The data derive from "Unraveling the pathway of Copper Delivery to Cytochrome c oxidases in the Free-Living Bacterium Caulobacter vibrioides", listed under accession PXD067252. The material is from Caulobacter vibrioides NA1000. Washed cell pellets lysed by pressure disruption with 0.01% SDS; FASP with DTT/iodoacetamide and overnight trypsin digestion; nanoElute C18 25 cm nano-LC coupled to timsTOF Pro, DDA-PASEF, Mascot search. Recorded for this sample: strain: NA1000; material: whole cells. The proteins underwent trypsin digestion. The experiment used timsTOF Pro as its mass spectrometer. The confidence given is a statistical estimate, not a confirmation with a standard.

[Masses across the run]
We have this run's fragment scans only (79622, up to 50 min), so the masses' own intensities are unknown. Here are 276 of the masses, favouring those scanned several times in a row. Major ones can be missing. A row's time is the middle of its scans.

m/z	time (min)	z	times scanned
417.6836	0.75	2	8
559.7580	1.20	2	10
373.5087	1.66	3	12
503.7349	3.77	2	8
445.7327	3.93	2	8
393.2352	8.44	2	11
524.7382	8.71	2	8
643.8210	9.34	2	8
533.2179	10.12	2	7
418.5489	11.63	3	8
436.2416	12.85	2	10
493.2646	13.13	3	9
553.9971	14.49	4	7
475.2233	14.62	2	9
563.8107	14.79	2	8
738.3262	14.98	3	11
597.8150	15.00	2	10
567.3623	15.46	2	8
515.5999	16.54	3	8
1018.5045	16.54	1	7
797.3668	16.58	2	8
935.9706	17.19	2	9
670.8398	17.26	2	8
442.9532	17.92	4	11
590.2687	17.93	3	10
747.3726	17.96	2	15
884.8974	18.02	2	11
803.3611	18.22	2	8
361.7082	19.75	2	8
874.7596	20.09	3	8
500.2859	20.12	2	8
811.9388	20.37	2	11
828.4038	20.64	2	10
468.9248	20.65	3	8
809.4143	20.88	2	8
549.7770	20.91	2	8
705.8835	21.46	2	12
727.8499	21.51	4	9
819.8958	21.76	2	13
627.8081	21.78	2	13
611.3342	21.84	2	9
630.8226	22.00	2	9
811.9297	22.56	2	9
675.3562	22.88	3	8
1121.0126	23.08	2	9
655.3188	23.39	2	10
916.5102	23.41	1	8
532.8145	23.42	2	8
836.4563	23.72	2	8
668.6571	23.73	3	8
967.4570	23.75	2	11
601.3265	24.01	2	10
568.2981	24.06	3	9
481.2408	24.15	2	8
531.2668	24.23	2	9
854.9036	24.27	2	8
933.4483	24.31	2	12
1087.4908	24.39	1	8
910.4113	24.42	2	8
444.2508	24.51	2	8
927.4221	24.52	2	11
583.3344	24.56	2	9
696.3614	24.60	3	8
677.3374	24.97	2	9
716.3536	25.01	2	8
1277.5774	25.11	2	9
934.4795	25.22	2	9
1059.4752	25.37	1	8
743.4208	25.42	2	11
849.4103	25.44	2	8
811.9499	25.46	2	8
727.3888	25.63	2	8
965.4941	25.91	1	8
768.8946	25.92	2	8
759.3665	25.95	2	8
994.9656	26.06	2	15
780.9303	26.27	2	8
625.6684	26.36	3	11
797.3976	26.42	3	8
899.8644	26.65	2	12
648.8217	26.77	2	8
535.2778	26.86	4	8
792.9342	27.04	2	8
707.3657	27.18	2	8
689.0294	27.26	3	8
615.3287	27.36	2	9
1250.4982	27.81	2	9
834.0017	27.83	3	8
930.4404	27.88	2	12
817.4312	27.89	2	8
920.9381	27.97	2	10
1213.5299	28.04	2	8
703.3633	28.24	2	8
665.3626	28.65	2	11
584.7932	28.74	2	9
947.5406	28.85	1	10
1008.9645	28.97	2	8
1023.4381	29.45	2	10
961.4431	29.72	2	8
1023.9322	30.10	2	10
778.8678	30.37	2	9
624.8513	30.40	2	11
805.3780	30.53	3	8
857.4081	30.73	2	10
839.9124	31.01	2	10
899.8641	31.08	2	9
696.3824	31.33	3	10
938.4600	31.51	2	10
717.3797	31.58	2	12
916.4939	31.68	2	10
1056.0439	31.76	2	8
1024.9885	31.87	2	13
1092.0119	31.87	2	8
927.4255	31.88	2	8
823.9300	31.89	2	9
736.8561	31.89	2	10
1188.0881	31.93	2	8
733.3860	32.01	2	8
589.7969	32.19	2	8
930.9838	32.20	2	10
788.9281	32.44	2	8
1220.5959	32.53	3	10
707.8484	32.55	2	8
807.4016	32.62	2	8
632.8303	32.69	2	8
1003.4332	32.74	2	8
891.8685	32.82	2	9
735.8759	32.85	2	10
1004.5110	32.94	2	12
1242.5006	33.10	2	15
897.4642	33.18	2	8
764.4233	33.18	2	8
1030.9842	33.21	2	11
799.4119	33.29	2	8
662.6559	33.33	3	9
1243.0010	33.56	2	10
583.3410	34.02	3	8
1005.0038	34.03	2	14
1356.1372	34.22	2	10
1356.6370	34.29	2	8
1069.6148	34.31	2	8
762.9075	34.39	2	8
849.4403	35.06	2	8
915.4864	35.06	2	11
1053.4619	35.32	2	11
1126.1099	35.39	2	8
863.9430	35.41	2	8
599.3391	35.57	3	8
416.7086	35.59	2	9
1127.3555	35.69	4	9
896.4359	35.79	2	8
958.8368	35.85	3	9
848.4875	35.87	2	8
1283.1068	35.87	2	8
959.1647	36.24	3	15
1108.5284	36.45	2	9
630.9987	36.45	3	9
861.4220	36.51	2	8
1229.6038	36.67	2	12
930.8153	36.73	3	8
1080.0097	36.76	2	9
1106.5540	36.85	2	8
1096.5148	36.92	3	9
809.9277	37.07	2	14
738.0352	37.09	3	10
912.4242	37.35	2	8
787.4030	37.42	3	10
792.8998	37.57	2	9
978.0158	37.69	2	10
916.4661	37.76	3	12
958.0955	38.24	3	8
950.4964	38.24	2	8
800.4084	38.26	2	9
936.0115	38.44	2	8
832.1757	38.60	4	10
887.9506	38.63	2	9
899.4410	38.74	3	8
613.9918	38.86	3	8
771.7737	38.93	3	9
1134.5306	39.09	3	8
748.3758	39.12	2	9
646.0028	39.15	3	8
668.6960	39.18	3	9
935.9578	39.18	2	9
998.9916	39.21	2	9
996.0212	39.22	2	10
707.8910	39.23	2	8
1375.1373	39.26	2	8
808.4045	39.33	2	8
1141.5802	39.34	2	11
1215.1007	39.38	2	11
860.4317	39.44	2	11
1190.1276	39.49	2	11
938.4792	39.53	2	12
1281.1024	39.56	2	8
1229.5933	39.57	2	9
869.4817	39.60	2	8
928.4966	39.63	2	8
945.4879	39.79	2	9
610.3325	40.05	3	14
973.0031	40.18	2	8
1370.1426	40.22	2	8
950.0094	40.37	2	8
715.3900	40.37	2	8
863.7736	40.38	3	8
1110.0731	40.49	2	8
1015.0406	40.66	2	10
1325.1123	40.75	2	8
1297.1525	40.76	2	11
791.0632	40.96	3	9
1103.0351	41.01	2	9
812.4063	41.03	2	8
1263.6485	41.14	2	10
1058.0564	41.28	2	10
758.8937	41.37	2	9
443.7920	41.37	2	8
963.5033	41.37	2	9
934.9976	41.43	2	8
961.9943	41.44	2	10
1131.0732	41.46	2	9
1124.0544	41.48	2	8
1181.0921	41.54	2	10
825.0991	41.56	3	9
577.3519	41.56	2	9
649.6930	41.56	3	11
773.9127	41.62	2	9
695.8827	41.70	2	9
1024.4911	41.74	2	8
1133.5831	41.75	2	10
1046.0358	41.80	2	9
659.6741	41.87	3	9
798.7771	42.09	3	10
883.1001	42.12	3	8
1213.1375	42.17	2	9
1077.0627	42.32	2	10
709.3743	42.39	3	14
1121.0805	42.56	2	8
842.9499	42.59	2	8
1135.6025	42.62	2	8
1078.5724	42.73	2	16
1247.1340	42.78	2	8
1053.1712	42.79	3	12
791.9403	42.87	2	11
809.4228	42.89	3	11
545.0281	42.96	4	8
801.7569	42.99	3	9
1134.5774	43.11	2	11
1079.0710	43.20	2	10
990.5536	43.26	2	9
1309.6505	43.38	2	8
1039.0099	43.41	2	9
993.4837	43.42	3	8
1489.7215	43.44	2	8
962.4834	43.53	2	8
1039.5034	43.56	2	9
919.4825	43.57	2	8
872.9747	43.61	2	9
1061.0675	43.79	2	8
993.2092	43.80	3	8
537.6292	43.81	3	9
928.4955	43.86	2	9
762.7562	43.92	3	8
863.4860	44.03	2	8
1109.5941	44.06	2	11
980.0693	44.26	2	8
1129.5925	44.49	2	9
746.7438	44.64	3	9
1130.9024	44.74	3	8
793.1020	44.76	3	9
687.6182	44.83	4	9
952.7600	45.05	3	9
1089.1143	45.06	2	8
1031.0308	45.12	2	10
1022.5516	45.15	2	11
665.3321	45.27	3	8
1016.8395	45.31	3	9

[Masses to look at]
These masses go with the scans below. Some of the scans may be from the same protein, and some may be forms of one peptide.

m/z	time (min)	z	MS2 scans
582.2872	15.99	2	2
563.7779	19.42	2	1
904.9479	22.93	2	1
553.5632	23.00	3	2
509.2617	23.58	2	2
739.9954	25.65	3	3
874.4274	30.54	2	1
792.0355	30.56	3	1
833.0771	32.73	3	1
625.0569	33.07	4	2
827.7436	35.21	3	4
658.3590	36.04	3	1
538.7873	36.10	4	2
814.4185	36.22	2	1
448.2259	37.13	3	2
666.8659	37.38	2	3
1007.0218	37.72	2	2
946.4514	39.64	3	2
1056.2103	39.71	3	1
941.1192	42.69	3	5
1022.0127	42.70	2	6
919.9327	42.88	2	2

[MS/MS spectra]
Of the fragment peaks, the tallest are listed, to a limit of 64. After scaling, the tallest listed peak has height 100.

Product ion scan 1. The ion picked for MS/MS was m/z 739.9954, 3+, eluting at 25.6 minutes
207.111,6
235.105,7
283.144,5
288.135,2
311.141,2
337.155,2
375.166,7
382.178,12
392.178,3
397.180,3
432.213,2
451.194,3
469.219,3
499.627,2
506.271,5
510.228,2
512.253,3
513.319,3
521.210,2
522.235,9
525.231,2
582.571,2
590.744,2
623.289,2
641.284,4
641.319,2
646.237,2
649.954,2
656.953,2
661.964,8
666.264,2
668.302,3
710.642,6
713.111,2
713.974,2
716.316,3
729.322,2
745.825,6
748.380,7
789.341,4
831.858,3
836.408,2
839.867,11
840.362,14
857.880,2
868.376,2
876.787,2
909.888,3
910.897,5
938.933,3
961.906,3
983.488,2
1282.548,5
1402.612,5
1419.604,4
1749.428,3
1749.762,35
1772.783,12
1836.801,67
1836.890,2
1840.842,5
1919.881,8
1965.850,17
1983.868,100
Candidate: AYFSATSAHTC(cam)TGDGNAM(ox)ALR
Estimated probability: 99%
Source protein: Succinate dehydrogenase flavoprotein subunit (CCNA_03642, A0A0H3CCQ9)
Identified fragments: 207.111 is a2, 235.105 is b2, 283.144 is int(YF-CO), 311.141 is int(YF), 382.178 is b3, 397.180 is int(TSAH), 432.213 is y8 2+, 451.194 is b4-H2O, 506.271 is y4, 510.228 is b10-H2O 2+, 522.235 is b5-H2O, 623.289 is b6-H2O, 641.284 is b6, 716.316 is y20 3+, 745.825 is y14 2+, 748.380 is y7, 789.341 is y15 2+, 839.867 is y16 2+, 840.362 is y16 2+ iso1, 909.888 is y18-H2O 2+, 1282.548 is y12, 1402.612 is y13-NH3, 1419.604 is y13, 1749.762 is y17, 1836.801 is y18, 1965.850 is y19-H2O, 1983.868 is y19

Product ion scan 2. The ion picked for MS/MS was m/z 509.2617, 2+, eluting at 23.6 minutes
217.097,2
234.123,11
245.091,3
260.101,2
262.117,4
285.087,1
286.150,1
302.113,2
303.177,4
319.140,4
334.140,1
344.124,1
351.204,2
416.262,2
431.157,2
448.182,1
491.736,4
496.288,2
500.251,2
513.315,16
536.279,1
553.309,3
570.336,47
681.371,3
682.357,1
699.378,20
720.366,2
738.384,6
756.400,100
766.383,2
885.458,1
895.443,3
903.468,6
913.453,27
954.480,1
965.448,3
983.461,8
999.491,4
Candidate: NFGEGPIQR
Estimated probability: 99%
Source protein: Succinate dehydrogenase flavoprotein subunit (CCNA_03642, A0A0H3CCQ9)
Identified fragments: 234.123 is a2, 245.091 is b2-NH3, 262.117 is b2, 286.150 is y2-NH3, 302.113 is b3-NH3, 303.177 is y2, 319.140 is b3, 334.140 is int(FGE), 416.262 is y3, 431.157 is b4-NH3, 448.182 is b4, 496.288 is y4-NH3, 500.251 is precursor-H2O 2+, 513.315 is y4, 553.309 is y5-NH3, 570.336 is y5, 681.371 is y6-H2O, 682.357 is y6-NH3, 699.378 is y6, 738.384 is y7-H2O, 756.400 is y7, 885.458 is y8-H2O, 903.468 is y8

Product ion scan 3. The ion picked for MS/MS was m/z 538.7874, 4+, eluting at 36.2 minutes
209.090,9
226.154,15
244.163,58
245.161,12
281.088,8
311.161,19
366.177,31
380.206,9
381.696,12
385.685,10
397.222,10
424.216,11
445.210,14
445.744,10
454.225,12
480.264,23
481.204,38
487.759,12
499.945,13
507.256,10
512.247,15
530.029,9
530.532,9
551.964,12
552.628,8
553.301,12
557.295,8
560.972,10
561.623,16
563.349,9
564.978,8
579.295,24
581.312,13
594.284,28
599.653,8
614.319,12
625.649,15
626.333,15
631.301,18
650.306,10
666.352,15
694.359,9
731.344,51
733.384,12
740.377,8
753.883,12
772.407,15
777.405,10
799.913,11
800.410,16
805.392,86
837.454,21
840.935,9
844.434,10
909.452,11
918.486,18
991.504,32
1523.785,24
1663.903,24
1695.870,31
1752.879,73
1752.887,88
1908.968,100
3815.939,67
Candidate: GVGPNKDHIFLHLDHLDPK
Estimated probability: 90%
Source protein: Succinate dehydrogenase flavoprotein subunit (CCNA_03642, A0A0H3CCQ9)
Identified fragments: 226.154 is y2-H2O, 244.163 is y2, 366.177 is int(DHI), 397.222 is int(GPNK), 481.204 is int(DHLD), 487.759 is y8 2+, 553.301 is b6, 581.312 is b11-NH3 2+, 772.407 is b14 2+, 777.405 is a8, 800.410 is y13 2+, 805.392 is b8, 837.454 is y7, 840.935 is b15 2+, 918.486 is b9, 1908.968 is b17

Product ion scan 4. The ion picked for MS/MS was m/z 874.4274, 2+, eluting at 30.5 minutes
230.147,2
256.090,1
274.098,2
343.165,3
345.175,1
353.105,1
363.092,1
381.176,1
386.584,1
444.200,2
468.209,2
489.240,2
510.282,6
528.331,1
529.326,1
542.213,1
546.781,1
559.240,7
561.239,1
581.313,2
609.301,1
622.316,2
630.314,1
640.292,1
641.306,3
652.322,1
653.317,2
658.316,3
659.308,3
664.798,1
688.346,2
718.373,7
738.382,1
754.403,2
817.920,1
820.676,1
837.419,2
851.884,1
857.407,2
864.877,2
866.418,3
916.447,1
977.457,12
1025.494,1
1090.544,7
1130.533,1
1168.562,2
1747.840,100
Candidate: DVQTDAHLARFDGFR
Estimated probability: 55%
Competing matches: something else, probability 45%
Source protein: a variant or close relative of Succinate dehydrogenase flavoprotein subunit (CCNA_03642, A0A0H3CCQ9), if the peptide is right
Identified fragments: 343.165 is b3, 444.200 is b4, 542.213 is b5-NH3, 559.240 is b5, 641.306 is y5, 1090.544 is b10-NH3, 1747.840 is precursor

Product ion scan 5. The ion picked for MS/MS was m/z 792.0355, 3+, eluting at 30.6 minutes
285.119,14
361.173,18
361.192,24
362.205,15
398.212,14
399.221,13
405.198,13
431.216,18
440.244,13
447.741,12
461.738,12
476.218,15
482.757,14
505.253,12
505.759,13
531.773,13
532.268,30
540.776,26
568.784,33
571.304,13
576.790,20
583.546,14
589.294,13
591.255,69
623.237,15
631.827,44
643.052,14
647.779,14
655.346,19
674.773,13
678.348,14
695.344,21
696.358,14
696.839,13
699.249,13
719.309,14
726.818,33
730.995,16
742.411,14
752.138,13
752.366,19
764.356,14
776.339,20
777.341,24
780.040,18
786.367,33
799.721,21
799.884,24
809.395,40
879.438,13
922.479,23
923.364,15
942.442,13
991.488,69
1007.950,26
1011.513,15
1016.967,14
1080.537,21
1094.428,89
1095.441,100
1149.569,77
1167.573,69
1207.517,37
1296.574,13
Candidate: SHTVAAQGGISASLGNM(ox)GQDDWR
Estimated probability: 99%
Source protein: Succinate dehydrogenase flavoprotein subunit (CCNA_03642, A0A0H3CCQ9)
Identified fragments: 361.192 is y2, 405.198 is b9 2+, 461.738 is b10 2+, 476.218 is y3, 505.253 is b11 2+, 505.759 is b11 2+ iso1, 531.773 is b12-H2O 2+, 532.268 is b12-NH3 2+, 540.776 is b12 2+, 591.255 is y4, 631.827 is b14-H2O 2+, 647.779 is y11 2+, 674.773 is y12-NH3 2+, 695.344 is b7, 719.309 is y5, 726.818 is y13 2+, 752.366 is b8, 776.339 is y6, 786.367 is precursor-NH3 3+, 799.884 is b17 2+, 809.395 is b9, 922.479 is b10, 923.364 is y7, 991.488 is b11-H2O, 1080.537 is b12, 1094.428 is y9, 1095.441 is y9 iso1, 1149.569 is b13-H2O, 1167.573 is b13, 1207.517 is y10

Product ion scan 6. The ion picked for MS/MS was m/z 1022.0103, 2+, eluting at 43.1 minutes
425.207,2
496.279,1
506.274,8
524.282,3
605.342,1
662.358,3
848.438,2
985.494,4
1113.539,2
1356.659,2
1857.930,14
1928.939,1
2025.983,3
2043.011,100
Candidate: NAPAAVYELEHWGVPFSR
Estimated probability: 99%
Source protein: Succinate dehydrogenase flavoprotein subunit (CCNA_03642, A0A0H3CCQ9)
Identified fragments: 425.207 is b5, 506.274 is y4, 524.282 is b6, 605.342 is y5, 662.358 is y6, 848.438 is y7, 985.494 is y8, 1356.659 is y11, 1857.930 is y16, 1928.939 is y17, 2043.011 is precursor

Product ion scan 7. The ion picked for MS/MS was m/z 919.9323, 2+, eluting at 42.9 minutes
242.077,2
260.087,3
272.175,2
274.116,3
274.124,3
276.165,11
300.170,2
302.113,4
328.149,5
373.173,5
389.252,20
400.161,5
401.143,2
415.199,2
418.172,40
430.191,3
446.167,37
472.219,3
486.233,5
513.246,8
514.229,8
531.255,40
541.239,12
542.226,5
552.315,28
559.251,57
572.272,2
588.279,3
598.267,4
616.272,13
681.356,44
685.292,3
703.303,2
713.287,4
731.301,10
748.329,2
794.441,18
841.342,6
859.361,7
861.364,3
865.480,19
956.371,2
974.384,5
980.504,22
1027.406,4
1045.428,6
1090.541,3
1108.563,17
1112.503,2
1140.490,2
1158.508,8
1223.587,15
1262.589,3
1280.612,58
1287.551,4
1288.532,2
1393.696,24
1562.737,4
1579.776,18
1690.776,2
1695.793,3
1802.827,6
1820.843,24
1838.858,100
Candidate: GSDWLGDQDAIEYLTR
Estimated probability: 99%
Source protein: Succinate dehydrogenase flavoprotein subunit (CCNA_03642, A0A0H3CCQ9)
Identified fragments: 242.077 is b3-H2O, 260.087 is b3, 272.175 is int(WL-CO), 274.116 is int(DW-CO), 276.165 is y2, 300.170 is int(WL), 302.113 is int(DW), 389.252 is y3, 415.199 is int(DWL), 418.172 is a4, 446.167 is b4, 472.219 is int(DWLG), 531.255 is a5, 541.239 is b5-H2O, 552.315 is y4, 559.251 is b5, 588.279 is a6, 598.267 is b6-H2O, 616.272 is b6, 681.356 is y5, 703.303 is a7, 713.287 is b7-H2O, 731.301 is b7, 794.441 is y6, 841.342 is b8-H2O, 859.361 is b8, 865.480 is y7, 956.371 is b9-H2O, 974.384 is b9, 980.504 is y8, 1027.406 is b10-H2O, 1045.428 is b10, 1108.563 is y9, 1140.490 is b11-H2O, 1158.508 is b11, 1223.587 is y10, 1280.612 is y11, 1287.551 is b12, 1393.696 is y12, 1562.737 is y13-NH3, 1579.776 is y13, 1838.858 is precursor

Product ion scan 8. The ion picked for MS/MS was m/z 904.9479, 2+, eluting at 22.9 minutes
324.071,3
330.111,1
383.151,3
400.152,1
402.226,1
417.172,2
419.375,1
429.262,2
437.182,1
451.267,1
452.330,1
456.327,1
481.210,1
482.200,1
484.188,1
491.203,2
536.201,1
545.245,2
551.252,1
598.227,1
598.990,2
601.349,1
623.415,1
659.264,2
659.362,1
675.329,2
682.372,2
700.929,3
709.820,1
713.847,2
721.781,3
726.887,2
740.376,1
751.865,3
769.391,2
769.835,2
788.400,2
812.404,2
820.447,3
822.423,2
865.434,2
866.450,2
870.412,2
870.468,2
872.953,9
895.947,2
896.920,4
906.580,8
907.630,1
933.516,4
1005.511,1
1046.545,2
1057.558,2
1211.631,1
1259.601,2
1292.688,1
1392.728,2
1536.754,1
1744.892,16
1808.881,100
Candidate: NASGSTGTAELRLEM(ox)QK
Estimated probability: 90%
Source protein: Succinate dehydrogenase flavoprotein subunit (CCNA_03642, A0A0H3CCQ9)
Identified fragments: 400.152 is b5-NH3, 417.172 is b5, 551.252 is y4, 659.264 is b8-NH3, 740.376 is y13 2+, 812.404 is y15 2+, 820.447 is y6, 895.947 is precursor-H2O 2+, 933.516 is y7, 1392.728 is y12, 1536.754 is y14, 1808.881 is precursor

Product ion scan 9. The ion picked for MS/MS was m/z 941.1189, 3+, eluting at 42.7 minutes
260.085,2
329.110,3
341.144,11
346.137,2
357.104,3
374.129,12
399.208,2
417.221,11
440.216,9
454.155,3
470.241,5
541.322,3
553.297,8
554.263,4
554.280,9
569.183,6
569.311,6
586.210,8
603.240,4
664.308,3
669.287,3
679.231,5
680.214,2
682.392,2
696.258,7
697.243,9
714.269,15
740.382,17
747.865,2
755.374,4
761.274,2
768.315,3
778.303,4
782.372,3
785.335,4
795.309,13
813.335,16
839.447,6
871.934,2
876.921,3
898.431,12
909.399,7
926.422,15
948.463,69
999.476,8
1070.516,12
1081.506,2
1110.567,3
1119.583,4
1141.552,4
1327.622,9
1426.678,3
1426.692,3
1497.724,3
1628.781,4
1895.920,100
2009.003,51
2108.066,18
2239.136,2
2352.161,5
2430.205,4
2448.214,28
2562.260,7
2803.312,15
Candidate: SGDNPDQVIPGLMAVGEAAC(cam)VSVHGANR
Estimated probability: 99%
Source protein: Succinate dehydrogenase flavoprotein subunit (CCNA_03642, A0A0H3CCQ9)
Identified fragments: 260.085 is b3, 341.144 is int(PDQ), 346.137 is a4, 357.104 is b4-NH3, 374.129 is b4, 399.208 is y4-H2O, 417.221 is y4, 440.216 is int(PDQV), 454.155 is b5-NH3, 470.241 is int(PGLMA), 553.297 is int(PDQVI), 554.280 is y5, 569.183 is b6-NH3, 569.311 is int(PGLMAV), 586.210 is b6, 664.308 is y13 2+, 696.258 is b7-H2O, 697.243 is b7-NH3, 714.269 is b7, 740.382 is y7, 813.335 is b8, 839.447 is y8, 898.431 is a9, 909.399 is b9-NH3, 926.422 is b9, 948.463 is y19 2+, 999.476 is y9, 1070.516 is y10, 1141.552 is y11, 1327.622 is y13, 1426.692 is y14, 1497.724 is y15, 1895.920 is y19, 2009.003 is y20, 2108.066 is y21, 2430.205 is y24-H2O, 2448.214 is y24, 2562.260 is y25

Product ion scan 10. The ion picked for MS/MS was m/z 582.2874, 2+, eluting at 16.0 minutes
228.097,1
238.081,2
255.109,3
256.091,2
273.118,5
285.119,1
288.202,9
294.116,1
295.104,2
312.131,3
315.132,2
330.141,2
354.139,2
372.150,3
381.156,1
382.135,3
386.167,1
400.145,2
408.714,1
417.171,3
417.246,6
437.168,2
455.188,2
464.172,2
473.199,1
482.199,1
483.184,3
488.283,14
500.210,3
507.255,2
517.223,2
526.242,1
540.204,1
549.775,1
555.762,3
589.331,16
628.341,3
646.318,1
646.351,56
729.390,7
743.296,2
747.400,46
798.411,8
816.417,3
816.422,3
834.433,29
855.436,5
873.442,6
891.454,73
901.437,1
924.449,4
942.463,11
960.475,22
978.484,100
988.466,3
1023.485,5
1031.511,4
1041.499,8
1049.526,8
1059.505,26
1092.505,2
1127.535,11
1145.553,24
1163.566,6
Relative to scan 8, this peptide measures about 645.32 Da lighter. The peaks in common include that scan's b5. Moved by the same mass: that scan's y7 to 288.202 (y2 here), y12 to 747.400 (y7 here), y14 to 891.454 (y9 here).
Candidate: NASGSTGTAELR
Estimated probability: 99%
Source protein: Succinate dehydrogenase flavoprotein subunit (CCNA_03642, A0A0H3CCQ9)
Identified fragments: 255.109 is b3-H2O, 256.091 is b3-NH3, 273.118 is b3, 288.202 is y2, 312.131 is b4-H2O, 330.141 is b4, 400.145 is b5-NH3, 408.714 is y8-H2O 2+, 417.171 is b5, 417.246 is y3, 488.283 is y4, 500.210 is b6-H2O, 589.331 is y5, 628.341 is y6-H2O, 646.351 is y6, 729.390 is y7-H2O, 747.400 is y7, 816.422 is y8-H2O, 834.433 is y8, 873.442 is y9-H2O, 891.454 is y9, 960.475 is y10-H2O, 978.484 is y10, 1031.511 is y11-H2O, 1049.526 is y11, 1163.566 is precursor

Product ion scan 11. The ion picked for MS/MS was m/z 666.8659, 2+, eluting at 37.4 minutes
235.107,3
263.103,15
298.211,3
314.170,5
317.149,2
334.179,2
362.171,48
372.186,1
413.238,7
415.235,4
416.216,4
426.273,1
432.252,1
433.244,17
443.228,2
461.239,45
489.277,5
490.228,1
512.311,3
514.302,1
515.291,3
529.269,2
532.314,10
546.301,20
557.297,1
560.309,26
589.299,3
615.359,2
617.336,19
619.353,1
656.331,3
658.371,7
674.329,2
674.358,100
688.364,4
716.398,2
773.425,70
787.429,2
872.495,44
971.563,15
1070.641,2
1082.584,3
Candidate: FDVVVVGAGGSGLR
Estimated probability: 99%
Source protein: Succinate dehydrogenase flavoprotein subunit (CCNA_03642, A0A0H3CCQ9)
Identified fragments: 235.107 is a2, 263.103 is b2, 298.211 is int(VVV), 314.170 is int(DVV), 334.179 is a3, 362.171 is b3, 413.238 is int(DVVV), 432.252 is y4, 433.244 is a4, 443.228 is b4-H2O, 461.239 is b4, 489.277 is y5, 529.269 is y6-NH3, 532.314 is a5, 546.301 is y6, 560.309 is b5, 617.336 is y7, 674.358 is y8, 716.398 is b7, 773.425 is y9, 787.429 is b8, 872.495 is y10, 971.563 is y11, 1070.641 is y12

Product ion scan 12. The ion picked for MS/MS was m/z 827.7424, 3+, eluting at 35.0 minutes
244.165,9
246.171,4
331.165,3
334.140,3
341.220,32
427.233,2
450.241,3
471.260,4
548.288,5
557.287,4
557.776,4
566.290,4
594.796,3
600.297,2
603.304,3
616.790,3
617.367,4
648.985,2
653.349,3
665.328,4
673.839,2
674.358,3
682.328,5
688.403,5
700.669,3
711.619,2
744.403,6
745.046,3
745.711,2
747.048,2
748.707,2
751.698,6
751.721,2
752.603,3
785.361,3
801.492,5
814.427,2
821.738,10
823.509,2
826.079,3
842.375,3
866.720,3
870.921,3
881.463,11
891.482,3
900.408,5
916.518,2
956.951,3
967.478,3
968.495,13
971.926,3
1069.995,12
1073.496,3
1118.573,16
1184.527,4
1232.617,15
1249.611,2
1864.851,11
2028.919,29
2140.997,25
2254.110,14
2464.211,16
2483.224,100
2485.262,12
Candidate: IDYRPVHSYTMSDDIAYIPPK
Estimated probability: 99%
Source protein: Succinate dehydrogenase flavoprotein subunit (CCNA_03642, A0A0H3CCQ9)
Identified fragments: 244.165 is y2, 341.220 is y3, 450.241 is y8-NH3 2+, 471.260 is int(YIPP), 548.288 is b4, 557.287 is b9-H2O 2+, 557.776 is b9-NH3 2+, 566.290 is b9 2+, 616.790 is y11-NH3 2+, 617.367 is y5, 682.328 is b11 2+, 688.403 is y6, 744.403 is b6, 801.492 is y7, 821.738 is precursor-H2O 3+, 881.463 is b7, 916.518 is y8, 967.478 is y17 2+, 968.495 is b8, 1118.573 is y10, 1232.617 is b10, 1249.611 is y11, 1864.851 is b16, 2140.997 is b18

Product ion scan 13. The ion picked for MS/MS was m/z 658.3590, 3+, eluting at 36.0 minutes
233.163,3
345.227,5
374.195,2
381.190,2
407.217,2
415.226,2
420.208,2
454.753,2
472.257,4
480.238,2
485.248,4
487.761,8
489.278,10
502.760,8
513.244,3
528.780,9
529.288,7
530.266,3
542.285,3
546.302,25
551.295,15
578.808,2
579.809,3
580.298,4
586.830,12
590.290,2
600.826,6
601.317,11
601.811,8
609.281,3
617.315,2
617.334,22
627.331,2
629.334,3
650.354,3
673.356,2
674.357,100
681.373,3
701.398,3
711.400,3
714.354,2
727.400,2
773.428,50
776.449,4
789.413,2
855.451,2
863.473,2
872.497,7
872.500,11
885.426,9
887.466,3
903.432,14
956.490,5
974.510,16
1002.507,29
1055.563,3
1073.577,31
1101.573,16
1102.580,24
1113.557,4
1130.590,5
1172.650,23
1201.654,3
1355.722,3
Against scan 11, the neutral mass is about 640.34 Da heavier. The peaks in common include that scan's y5, y6, y7, y8, y9 and y10. Moved by the same mass: scan 11's b2 to 903.432 (b7 here), b3 to 1002.507 (b8 here), b4 to 1101.573 (b9 here).
Candidate: FIDHKFDVVVVGAGGSGLR
Estimated probability: 99%
Source protein: Succinate dehydrogenase flavoprotein subunit (CCNA_03642, A0A0H3CCQ9)
Identified fragments: 233.163 is a2, 345.227 is y3, 381.190 is int(DHK), 415.226 is y4-NH3, 472.257 is y5-NH3, 485.248 is a4, 489.278 is y5, 513.244 is b4, 542.285 is b9-H2O 2+, 546.302 is y6, 551.295 is b9 2+, 600.826 is b10 2+, 617.334 is y7, 650.354 is b11 2+, 674.357 is y8, 773.428 is y9, 872.497 is y10, 885.426 is b7-H2O, 903.432 is b7, 974.510 is a8, 1002.507 is b8, 1073.577 is a9, 1101.573 is b9

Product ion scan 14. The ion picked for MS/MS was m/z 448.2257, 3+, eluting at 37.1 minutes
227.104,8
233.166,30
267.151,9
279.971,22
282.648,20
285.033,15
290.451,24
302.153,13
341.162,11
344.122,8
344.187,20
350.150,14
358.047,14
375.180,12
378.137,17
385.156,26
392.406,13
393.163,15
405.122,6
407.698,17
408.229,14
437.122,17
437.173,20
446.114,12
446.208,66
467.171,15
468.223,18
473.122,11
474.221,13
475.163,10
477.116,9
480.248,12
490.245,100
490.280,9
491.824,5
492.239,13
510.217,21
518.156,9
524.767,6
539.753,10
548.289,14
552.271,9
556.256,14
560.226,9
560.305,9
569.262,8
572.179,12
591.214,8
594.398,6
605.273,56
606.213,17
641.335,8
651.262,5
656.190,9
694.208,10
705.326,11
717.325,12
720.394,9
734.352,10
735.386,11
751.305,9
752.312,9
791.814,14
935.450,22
Candidate: FFIAMKDPMSR
Estimated probability: 90%
Source protein: Lipoprotein (CCNA_01373, A0A0H3C750)
Identified fragments: 267.151 is a2, 375.180 is y3-H2O, 408.229 is b3, 446.208 is int(AMKD), 468.223 is y8 2+, 490.245 is y4, 524.767 is y9 2+, 605.273 is y5, 720.394 is b6-H2O, 935.450 is y8

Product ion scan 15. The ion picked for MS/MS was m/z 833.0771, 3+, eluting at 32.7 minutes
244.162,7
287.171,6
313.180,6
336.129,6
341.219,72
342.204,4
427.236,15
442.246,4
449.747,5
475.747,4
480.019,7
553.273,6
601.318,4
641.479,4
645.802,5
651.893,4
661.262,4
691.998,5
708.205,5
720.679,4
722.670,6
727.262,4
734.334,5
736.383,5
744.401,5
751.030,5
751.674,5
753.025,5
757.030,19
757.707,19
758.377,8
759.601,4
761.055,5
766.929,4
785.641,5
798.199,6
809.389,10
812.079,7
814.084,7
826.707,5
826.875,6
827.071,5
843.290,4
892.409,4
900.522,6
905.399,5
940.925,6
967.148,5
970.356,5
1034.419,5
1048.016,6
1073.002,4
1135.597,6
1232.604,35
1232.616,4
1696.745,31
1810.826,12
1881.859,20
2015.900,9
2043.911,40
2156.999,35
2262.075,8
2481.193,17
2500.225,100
Against scan 12, this peptide measures about 16.00 Da heavier. The peaks in common include that scan's b6, b10, y2 and y3. Shifted by that mass: scan 12's b18 to 2156.999.
Candidate: IDYRPVHSYTM(ox)SDDIAYIPPK
Estimated probability: 90%
Source protein: Succinate dehydrogenase flavoprotein subunit (CCNA_03642, A0A0H3CCQ9)
Identified fragments: 244.162 is y2, 341.219 is y3, 449.747 is y8-H2O 2+, 475.747 is b8-H2O 2+, 744.401 is b6, 757.030 is y19 3+, 827.071 is precursor-H2O 3+, 905.399 is b15 2+, 940.925 is b16 2+, 1232.604 is b10, 1696.745 is b14, 2043.911 is b17, 2156.999 is b18

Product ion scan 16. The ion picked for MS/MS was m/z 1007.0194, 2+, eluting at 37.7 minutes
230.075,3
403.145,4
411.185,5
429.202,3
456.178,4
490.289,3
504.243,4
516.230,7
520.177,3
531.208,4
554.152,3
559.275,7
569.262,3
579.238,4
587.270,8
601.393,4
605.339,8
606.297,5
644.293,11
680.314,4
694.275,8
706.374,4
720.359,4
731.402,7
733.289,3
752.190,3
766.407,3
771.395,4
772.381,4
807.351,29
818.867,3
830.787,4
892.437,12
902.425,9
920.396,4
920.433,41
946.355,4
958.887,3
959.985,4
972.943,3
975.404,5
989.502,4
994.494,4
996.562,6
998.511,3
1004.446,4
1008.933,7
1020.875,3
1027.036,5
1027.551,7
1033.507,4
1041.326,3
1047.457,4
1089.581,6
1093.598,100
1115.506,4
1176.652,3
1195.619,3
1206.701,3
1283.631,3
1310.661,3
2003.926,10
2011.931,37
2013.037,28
Candidate: IDSAEAGYLPPPALESVQR
Estimated probability: 90%
Source protein: Lipoprotein (CCNA_01373, A0A0H3C750)
Identified fragments: 403.145 is int(DSAE), 516.230 is b5, 559.275 is a6, 569.262 is b6-H2O, 587.270 is b6, 644.293 is b7, 731.402 is y6, 807.351 is b8, 892.437 is a9, 902.425 is b9-H2O, 920.433 is b9, 996.562 is y9, 998.511 is precursor-NH3 2+, 1093.598 is y10, 1206.701 is y11, 2013.037 is precursor

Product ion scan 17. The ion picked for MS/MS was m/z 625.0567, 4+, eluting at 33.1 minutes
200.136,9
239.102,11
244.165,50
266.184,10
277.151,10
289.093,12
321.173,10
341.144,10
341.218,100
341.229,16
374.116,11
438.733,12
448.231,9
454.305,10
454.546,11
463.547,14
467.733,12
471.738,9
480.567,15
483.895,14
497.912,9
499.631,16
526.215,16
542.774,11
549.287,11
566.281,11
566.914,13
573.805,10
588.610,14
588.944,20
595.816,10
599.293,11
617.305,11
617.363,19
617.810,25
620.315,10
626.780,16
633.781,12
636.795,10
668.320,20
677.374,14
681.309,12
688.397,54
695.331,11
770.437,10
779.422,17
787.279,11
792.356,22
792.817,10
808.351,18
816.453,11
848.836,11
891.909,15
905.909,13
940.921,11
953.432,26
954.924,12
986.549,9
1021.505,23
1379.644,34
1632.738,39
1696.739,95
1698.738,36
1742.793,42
Same neutral mass as scan 15, at another charge and at about the same time. Shared peaks include that scan's b14, b16 2+, y2 and y3.
Candidate: IDYRPVHSYTM(ox)SDDIAYIPPK
Estimated probability: 90%
Source protein: Succinate dehydrogenase flavoprotein subunit (CCNA_03642, A0A0H3CCQ9)
Identified fragments: 244.165 is y2, 341.218 is y3, 454.305 is y4, 566.281 is b9 2+, 617.363 is y5, 681.309 is b11-H2O 2+, 688.397 is y6, 940.921 is b16 2+, 1379.644 is b11, 1696.739 is b14

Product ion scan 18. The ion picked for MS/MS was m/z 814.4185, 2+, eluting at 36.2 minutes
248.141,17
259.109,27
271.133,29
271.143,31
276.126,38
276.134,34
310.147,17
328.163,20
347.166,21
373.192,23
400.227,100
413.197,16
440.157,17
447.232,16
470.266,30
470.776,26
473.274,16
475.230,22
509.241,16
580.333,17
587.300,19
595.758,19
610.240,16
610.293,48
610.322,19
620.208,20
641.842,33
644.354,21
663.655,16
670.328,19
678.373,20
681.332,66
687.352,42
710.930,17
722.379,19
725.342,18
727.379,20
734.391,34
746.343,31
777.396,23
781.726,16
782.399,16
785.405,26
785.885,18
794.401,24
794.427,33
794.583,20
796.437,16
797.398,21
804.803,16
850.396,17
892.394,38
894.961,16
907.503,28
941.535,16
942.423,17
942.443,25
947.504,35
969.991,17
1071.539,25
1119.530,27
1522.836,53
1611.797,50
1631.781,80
Candidate: FQAQM(ox)VILATGGYGR
Estimated probability: 99%
Source protein: Succinate dehydrogenase flavoprotein subunit (CCNA_03642, A0A0H3CCQ9)
Identified fragments: 248.141 is a2, 259.109 is b2-NH3, 276.134 is b2, 328.163 is int(QAQ), 347.166 is b3, 447.232 is a4, 475.230 is b4, 509.241 is y5, 610.293 is y6, 681.332 is y7, 777.396 is y8-NH3, 794.427 is y8, 907.503 is y9, 947.504 is b8

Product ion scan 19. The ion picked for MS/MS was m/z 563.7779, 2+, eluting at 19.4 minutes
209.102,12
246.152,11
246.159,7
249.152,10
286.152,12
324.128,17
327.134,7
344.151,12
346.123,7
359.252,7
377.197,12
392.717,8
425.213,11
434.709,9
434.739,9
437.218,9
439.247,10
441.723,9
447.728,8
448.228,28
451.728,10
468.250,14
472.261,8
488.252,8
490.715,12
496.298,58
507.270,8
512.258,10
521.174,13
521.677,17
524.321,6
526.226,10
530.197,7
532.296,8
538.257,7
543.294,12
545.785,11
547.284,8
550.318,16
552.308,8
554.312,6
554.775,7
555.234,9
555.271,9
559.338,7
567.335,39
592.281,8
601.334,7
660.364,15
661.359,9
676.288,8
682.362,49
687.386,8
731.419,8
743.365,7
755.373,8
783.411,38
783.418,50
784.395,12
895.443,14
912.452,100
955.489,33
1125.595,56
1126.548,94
Candidate: DVQ(deam)TDAHLAR
Estimated probability: 99%
Source protein: Succinate dehydrogenase flavoprotein subunit (CCNA_03642, A0A0H3CCQ9)
Identified fragments: 246.159 is y2, 324.128 is int(DAH), 346.123 is int(Q(deam)TD), 447.728 is y8-H2O 2+, 496.298 is y4, 554.775 is precursor-H2O 2+, 555.271 is precursor-NH3 2+, 567.335 is y5, 682.362 is y6, 783.411 is y7, 912.452 is y8, 1126.548 is precursor

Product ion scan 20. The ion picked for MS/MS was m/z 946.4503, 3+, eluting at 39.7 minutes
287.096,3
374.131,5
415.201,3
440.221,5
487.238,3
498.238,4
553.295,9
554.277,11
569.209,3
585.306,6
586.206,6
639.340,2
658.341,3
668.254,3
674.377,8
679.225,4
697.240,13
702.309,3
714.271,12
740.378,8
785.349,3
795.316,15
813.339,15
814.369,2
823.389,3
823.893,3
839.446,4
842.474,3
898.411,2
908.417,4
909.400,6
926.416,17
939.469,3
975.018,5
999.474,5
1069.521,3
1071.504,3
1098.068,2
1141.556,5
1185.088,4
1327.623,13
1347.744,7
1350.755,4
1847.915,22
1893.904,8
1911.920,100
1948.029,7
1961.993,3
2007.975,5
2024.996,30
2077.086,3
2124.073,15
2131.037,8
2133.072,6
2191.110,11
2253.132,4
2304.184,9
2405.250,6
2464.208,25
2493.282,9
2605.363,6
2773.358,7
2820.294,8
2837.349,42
Relative to scan 9, the neutral mass is about 15.99 Da heavier. Shared peaks include that scan's b8, b9, y5, y7, y8, y9, y11 and y13. Shifted by that mass: that scan's y19 to 1911.920, y20 to 2024.996, y21 to 2124.073, y24 to 2464.208.
Candidate: SGDNPDQVIPGLM(ox)AVGEAAC(cam)VSVHGANR
Estimated probability: 90%
Source protein: Succinate dehydrogenase flavoprotein subunit (CCNA_03642, A0A0H3CCQ9)
Identified fragments: 287.096 is int(GDN), 374.131 is b4, 415.201 is int(PGLM(ox)), 553.295 is int(PDQVI), 554.277 is y5, 585.306 is int(PGLM(ox)AV), 586.206 is b6, 697.240 is b7-NH3, 714.271 is b7, 740.378 is y7, 795.316 is b8-H2O, 813.339 is b8, 814.369 is y16-NH3 2+, 839.446 is y8, 908.417 is b9-H2O, 909.400 is b9-NH3, 926.416 is b9, 999.474 is y9, 1141.556 is y11, 1327.623 is y13, 1847.915 is y19-CH4SO, 1893.904 is y19-H2O, 1911.920 is y19, 2007.975 is y20-NH3, 2024.996 is y20, 2124.073 is y21, 2464.208 is y24, 2837.349 is precursor
Probable co-eluting peptide: TMLSTLNETGEVVDPHTAVGLAAAQGVR, charge 3, m/z 946.49; its peaks: 1347.744 is y14, 1948.029 is y20, 2191.110 is y22, 2304.184 is y23, 2405.250 is y24, 2605.363 is y26

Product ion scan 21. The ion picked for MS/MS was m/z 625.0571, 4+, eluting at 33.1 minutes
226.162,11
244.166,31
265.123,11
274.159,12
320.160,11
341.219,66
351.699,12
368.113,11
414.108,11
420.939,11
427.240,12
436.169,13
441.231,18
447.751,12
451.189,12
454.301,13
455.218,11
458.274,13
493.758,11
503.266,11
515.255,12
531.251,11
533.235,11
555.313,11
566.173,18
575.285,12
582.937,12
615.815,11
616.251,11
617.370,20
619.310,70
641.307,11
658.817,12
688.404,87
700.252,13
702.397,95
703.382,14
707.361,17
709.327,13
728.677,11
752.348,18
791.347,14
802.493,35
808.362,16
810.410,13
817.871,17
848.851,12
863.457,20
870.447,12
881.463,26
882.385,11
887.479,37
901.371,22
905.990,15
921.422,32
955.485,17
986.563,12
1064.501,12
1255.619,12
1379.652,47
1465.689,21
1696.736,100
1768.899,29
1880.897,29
The same precursor as scan 17 and at about the same time. Shared peaks include scan 17's b11, b14, y2, y3, y4, y5 and y6.
Candidate: IDYRPVHSYTM(ox)SDDIAYIPPK
Estimated probability: 90%
Source protein: Succinate dehydrogenase flavoprotein subunit (CCNA_03642, A0A0H3CCQ9)
Identified fragments: 244.166 is y2, 341.219 is y3, 441.231 is b7 2+, 454.301 is y4, 531.251 is b4-NH3, 617.370 is y5, 688.404 is y6, 791.347 is b13 2+, 848.851 is b14 2+, 863.457 is b7-H2O, 881.463 is b7, 1379.652 is b11, 1696.736 is b14

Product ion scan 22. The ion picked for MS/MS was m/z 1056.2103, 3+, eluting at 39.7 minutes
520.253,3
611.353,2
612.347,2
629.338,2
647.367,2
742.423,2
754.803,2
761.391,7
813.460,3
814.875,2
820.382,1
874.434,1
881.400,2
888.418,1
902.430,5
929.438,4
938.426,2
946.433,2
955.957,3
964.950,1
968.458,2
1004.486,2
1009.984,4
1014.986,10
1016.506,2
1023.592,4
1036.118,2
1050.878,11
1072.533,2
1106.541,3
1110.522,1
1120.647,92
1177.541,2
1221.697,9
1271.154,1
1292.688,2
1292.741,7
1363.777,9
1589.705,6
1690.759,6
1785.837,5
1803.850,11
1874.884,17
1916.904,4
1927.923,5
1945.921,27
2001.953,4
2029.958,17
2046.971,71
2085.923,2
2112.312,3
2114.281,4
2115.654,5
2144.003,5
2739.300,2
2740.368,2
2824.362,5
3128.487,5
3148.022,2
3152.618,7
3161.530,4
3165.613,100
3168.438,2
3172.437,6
Candidate: GPHDIQIGGEGGEDQVTIAATPPLALNSGPVR
Estimated probability: 90%
Source protein: Lipoprotein (CCNA_01373, A0A0H3C750)
Identified fragments: 520.253 is b5, 611.353 is y12 2+, 629.338 is y6, 742.423 is y7, 761.391 is b7, 813.460 is y8, 902.430 is b18 2+, 929.438 is b19-NH3 2+, 964.950 is b20-NH3 2+, 1004.486 is b10, 1014.986 is b21-H2O 2+, 1023.592 is y10, 1072.533 is b22 2+, 1120.647 is y11, 1221.697 is y12, 1292.741 is y13, 1363.777 is y14, 1589.705 is b16, 1690.759 is b17, 1785.837 is b18-H2O, 1803.850 is b18, 1874.884 is b19, 1927.923 is b20-H2O, 1945.921 is b20, 2029.958 is b21-NH3, 2046.971 is b21, 2144.003 is b22

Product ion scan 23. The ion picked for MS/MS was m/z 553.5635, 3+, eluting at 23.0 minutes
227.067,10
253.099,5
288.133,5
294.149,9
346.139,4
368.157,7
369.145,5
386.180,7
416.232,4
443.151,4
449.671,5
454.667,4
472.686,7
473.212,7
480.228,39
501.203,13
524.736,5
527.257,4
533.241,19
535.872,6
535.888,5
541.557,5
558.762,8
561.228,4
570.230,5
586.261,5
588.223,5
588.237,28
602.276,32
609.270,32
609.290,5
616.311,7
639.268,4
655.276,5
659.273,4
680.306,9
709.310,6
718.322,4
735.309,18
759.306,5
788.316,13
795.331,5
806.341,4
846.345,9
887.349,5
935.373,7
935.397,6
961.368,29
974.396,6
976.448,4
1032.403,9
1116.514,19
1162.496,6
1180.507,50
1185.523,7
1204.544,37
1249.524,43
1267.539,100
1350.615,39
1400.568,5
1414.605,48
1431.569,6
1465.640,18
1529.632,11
Candidate: EDFSDRNDAEWM(ox)K
Estimated probability: 99%
Source protein: Succinate dehydrogenase flavoprotein subunit (CCNA_03642, A0A0H3CCQ9)
Identified fragments: 227.067 is b2-H2O, 294.149 is y2, 386.180 is int(DRN), 416.232 is y3-CH4SO, 473.212 is int(SDRN), 480.228 is y3, 501.203 is int(DRND), 524.736 is y8-NH3 2+, 533.241 is y8 2+, 609.270 is y4, 616.311 is y5-CH4SO, 680.306 is y5, 795.331 is y6, 846.345 is b7-H2O, 961.368 is b8-H2O, 1032.403 is b9-H2O, 1116.514 is y9-CH4SO, 1162.496 is y9-H2O, 1180.507 is y9, 1249.524 is y10-H2O, 1267.539 is y10, 1350.615 is y11-CH4SO, 1414.605 is y11, 1465.640 is y12-CH4SO, 1529.632 is y12

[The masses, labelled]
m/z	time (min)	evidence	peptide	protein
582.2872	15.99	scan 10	NASGSTGTAELR	Succinate dehydrogenase flavoprotein subunit (A0A0H3CCQ9)
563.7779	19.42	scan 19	DVQ(deam)TDAHLAR	Succinate dehydrogenase flavoprotein subunit (A0A0H3CCQ9)
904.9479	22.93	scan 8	NASGSTGTAELRLEM(ox)QK	Succinate dehydrogenase flavoprotein subunit (A0A0H3CCQ9)
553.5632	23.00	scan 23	EDFSDRNDAEWM(ox)K	Succinate dehydrogenase flavoprotein subunit (A0A0H3CCQ9)
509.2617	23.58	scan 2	NFGEGPIQR	Succinate dehydrogenase flavoprotein subunit (A0A0H3CCQ9)
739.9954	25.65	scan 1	AYFSATSAHTC(cam)TGDGNAM(ox)ALR	Succinate dehydrogenase flavoprotein subunit (A0A0H3CCQ9)
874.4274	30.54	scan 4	DVQTDAHLARFDGFR (uncertain)	a variant or close relative of Succinate dehydrogenase flavoprotein subunit (A0A0H3CCQ9), if the peptide is right
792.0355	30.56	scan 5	SHTVAAQGGISASLGNM(ox)GQDDWR	Succinate dehydrogenase flavoprotein subunit (A0A0H3CCQ9)
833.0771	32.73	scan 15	IDYRPVHSYTM(ox)SDDIAYIPPK	Succinate dehydrogenase flavoprotein subunit (A0A0H3CCQ9)
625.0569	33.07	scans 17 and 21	IDYRPVHSYTM(ox)SDDIAYIPPK	Succinate dehydrogenase flavoprotein subunit (A0A0H3CCQ9)
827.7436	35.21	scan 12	IDYRPVHSYTMSDDIAYIPPK	Succinate dehydrogenase flavoprotein subunit (A0A0H3CCQ9)
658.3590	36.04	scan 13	FIDHKFDVVVVGAGGSGLR	Succinate dehydrogenase flavoprotein subunit (A0A0H3CCQ9)
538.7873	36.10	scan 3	GVGPNKDHIFLHLDHLDPK	Succinate dehydrogenase flavoprotein subunit (A0A0H3CCQ9)
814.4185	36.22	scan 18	FQAQM(ox)VILATGGYGR	Succinate dehydrogenase flavoprotein subunit (A0A0H3CCQ9)
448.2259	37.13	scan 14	FFIAMKDPMSR	Lipoprotein (A0A0H3C750)
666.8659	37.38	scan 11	FDVVVVGAGGSGLR	Succinate dehydrogenase flavoprotein subunit (A0A0H3CCQ9)
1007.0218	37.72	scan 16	IDSAEAGYLPPPALESVQR	Lipoprotein (A0A0H3C750)
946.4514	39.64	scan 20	SGDNPDQVIPGLM(ox)AVGEAAC(cam)VSVHGANR	Succinate dehydrogenase flavoprotein subunit (A0A0H3CCQ9)
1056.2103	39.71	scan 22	GPHDIQIGGEGGEDQVTIAATPPLALNSGPVR	Lipoprotein (A0A0H3C750)
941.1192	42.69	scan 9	SGDNPDQVIPGLMAVGEAAC(cam)VSVHGANR	Succinate dehydrogenase flavoprotein subunit (A0A0H3CCQ9)
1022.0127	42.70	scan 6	NAPAAVYELEHWGVPFSR	Succinate dehydrogenase flavoprotein subunit (A0A0H3CCQ9)
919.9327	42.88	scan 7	GSDWLGDQDAIEYLTR	Succinate dehydrogenase flavoprotein subunit (A0A0H3CCQ9)

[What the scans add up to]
- Scans 1, 2, 3, 5, 6, 7, 8, 9, 10, 11, 12, 13, 15, 17, 18, 19, 20, 21 and 23: 15 peptides of Succinate dehydrogenase flavoprotein subunit (CCNA_03642, A0A0H3CCQ9). These scans cover residues 6-24, 47-69, 78-111, 128-136, 195-230, 304-322, 373-400, 435-444, 450-466, 544-556 and 571-591 of its 595 residues. Scan 4 may belong here too.
- Scans 14, 16 and 22: 3 peptides of Lipoprotein (CCNA_01373, A0A0H3C750). These scans cover residues 39-57 and 196-238 of its 268 residues.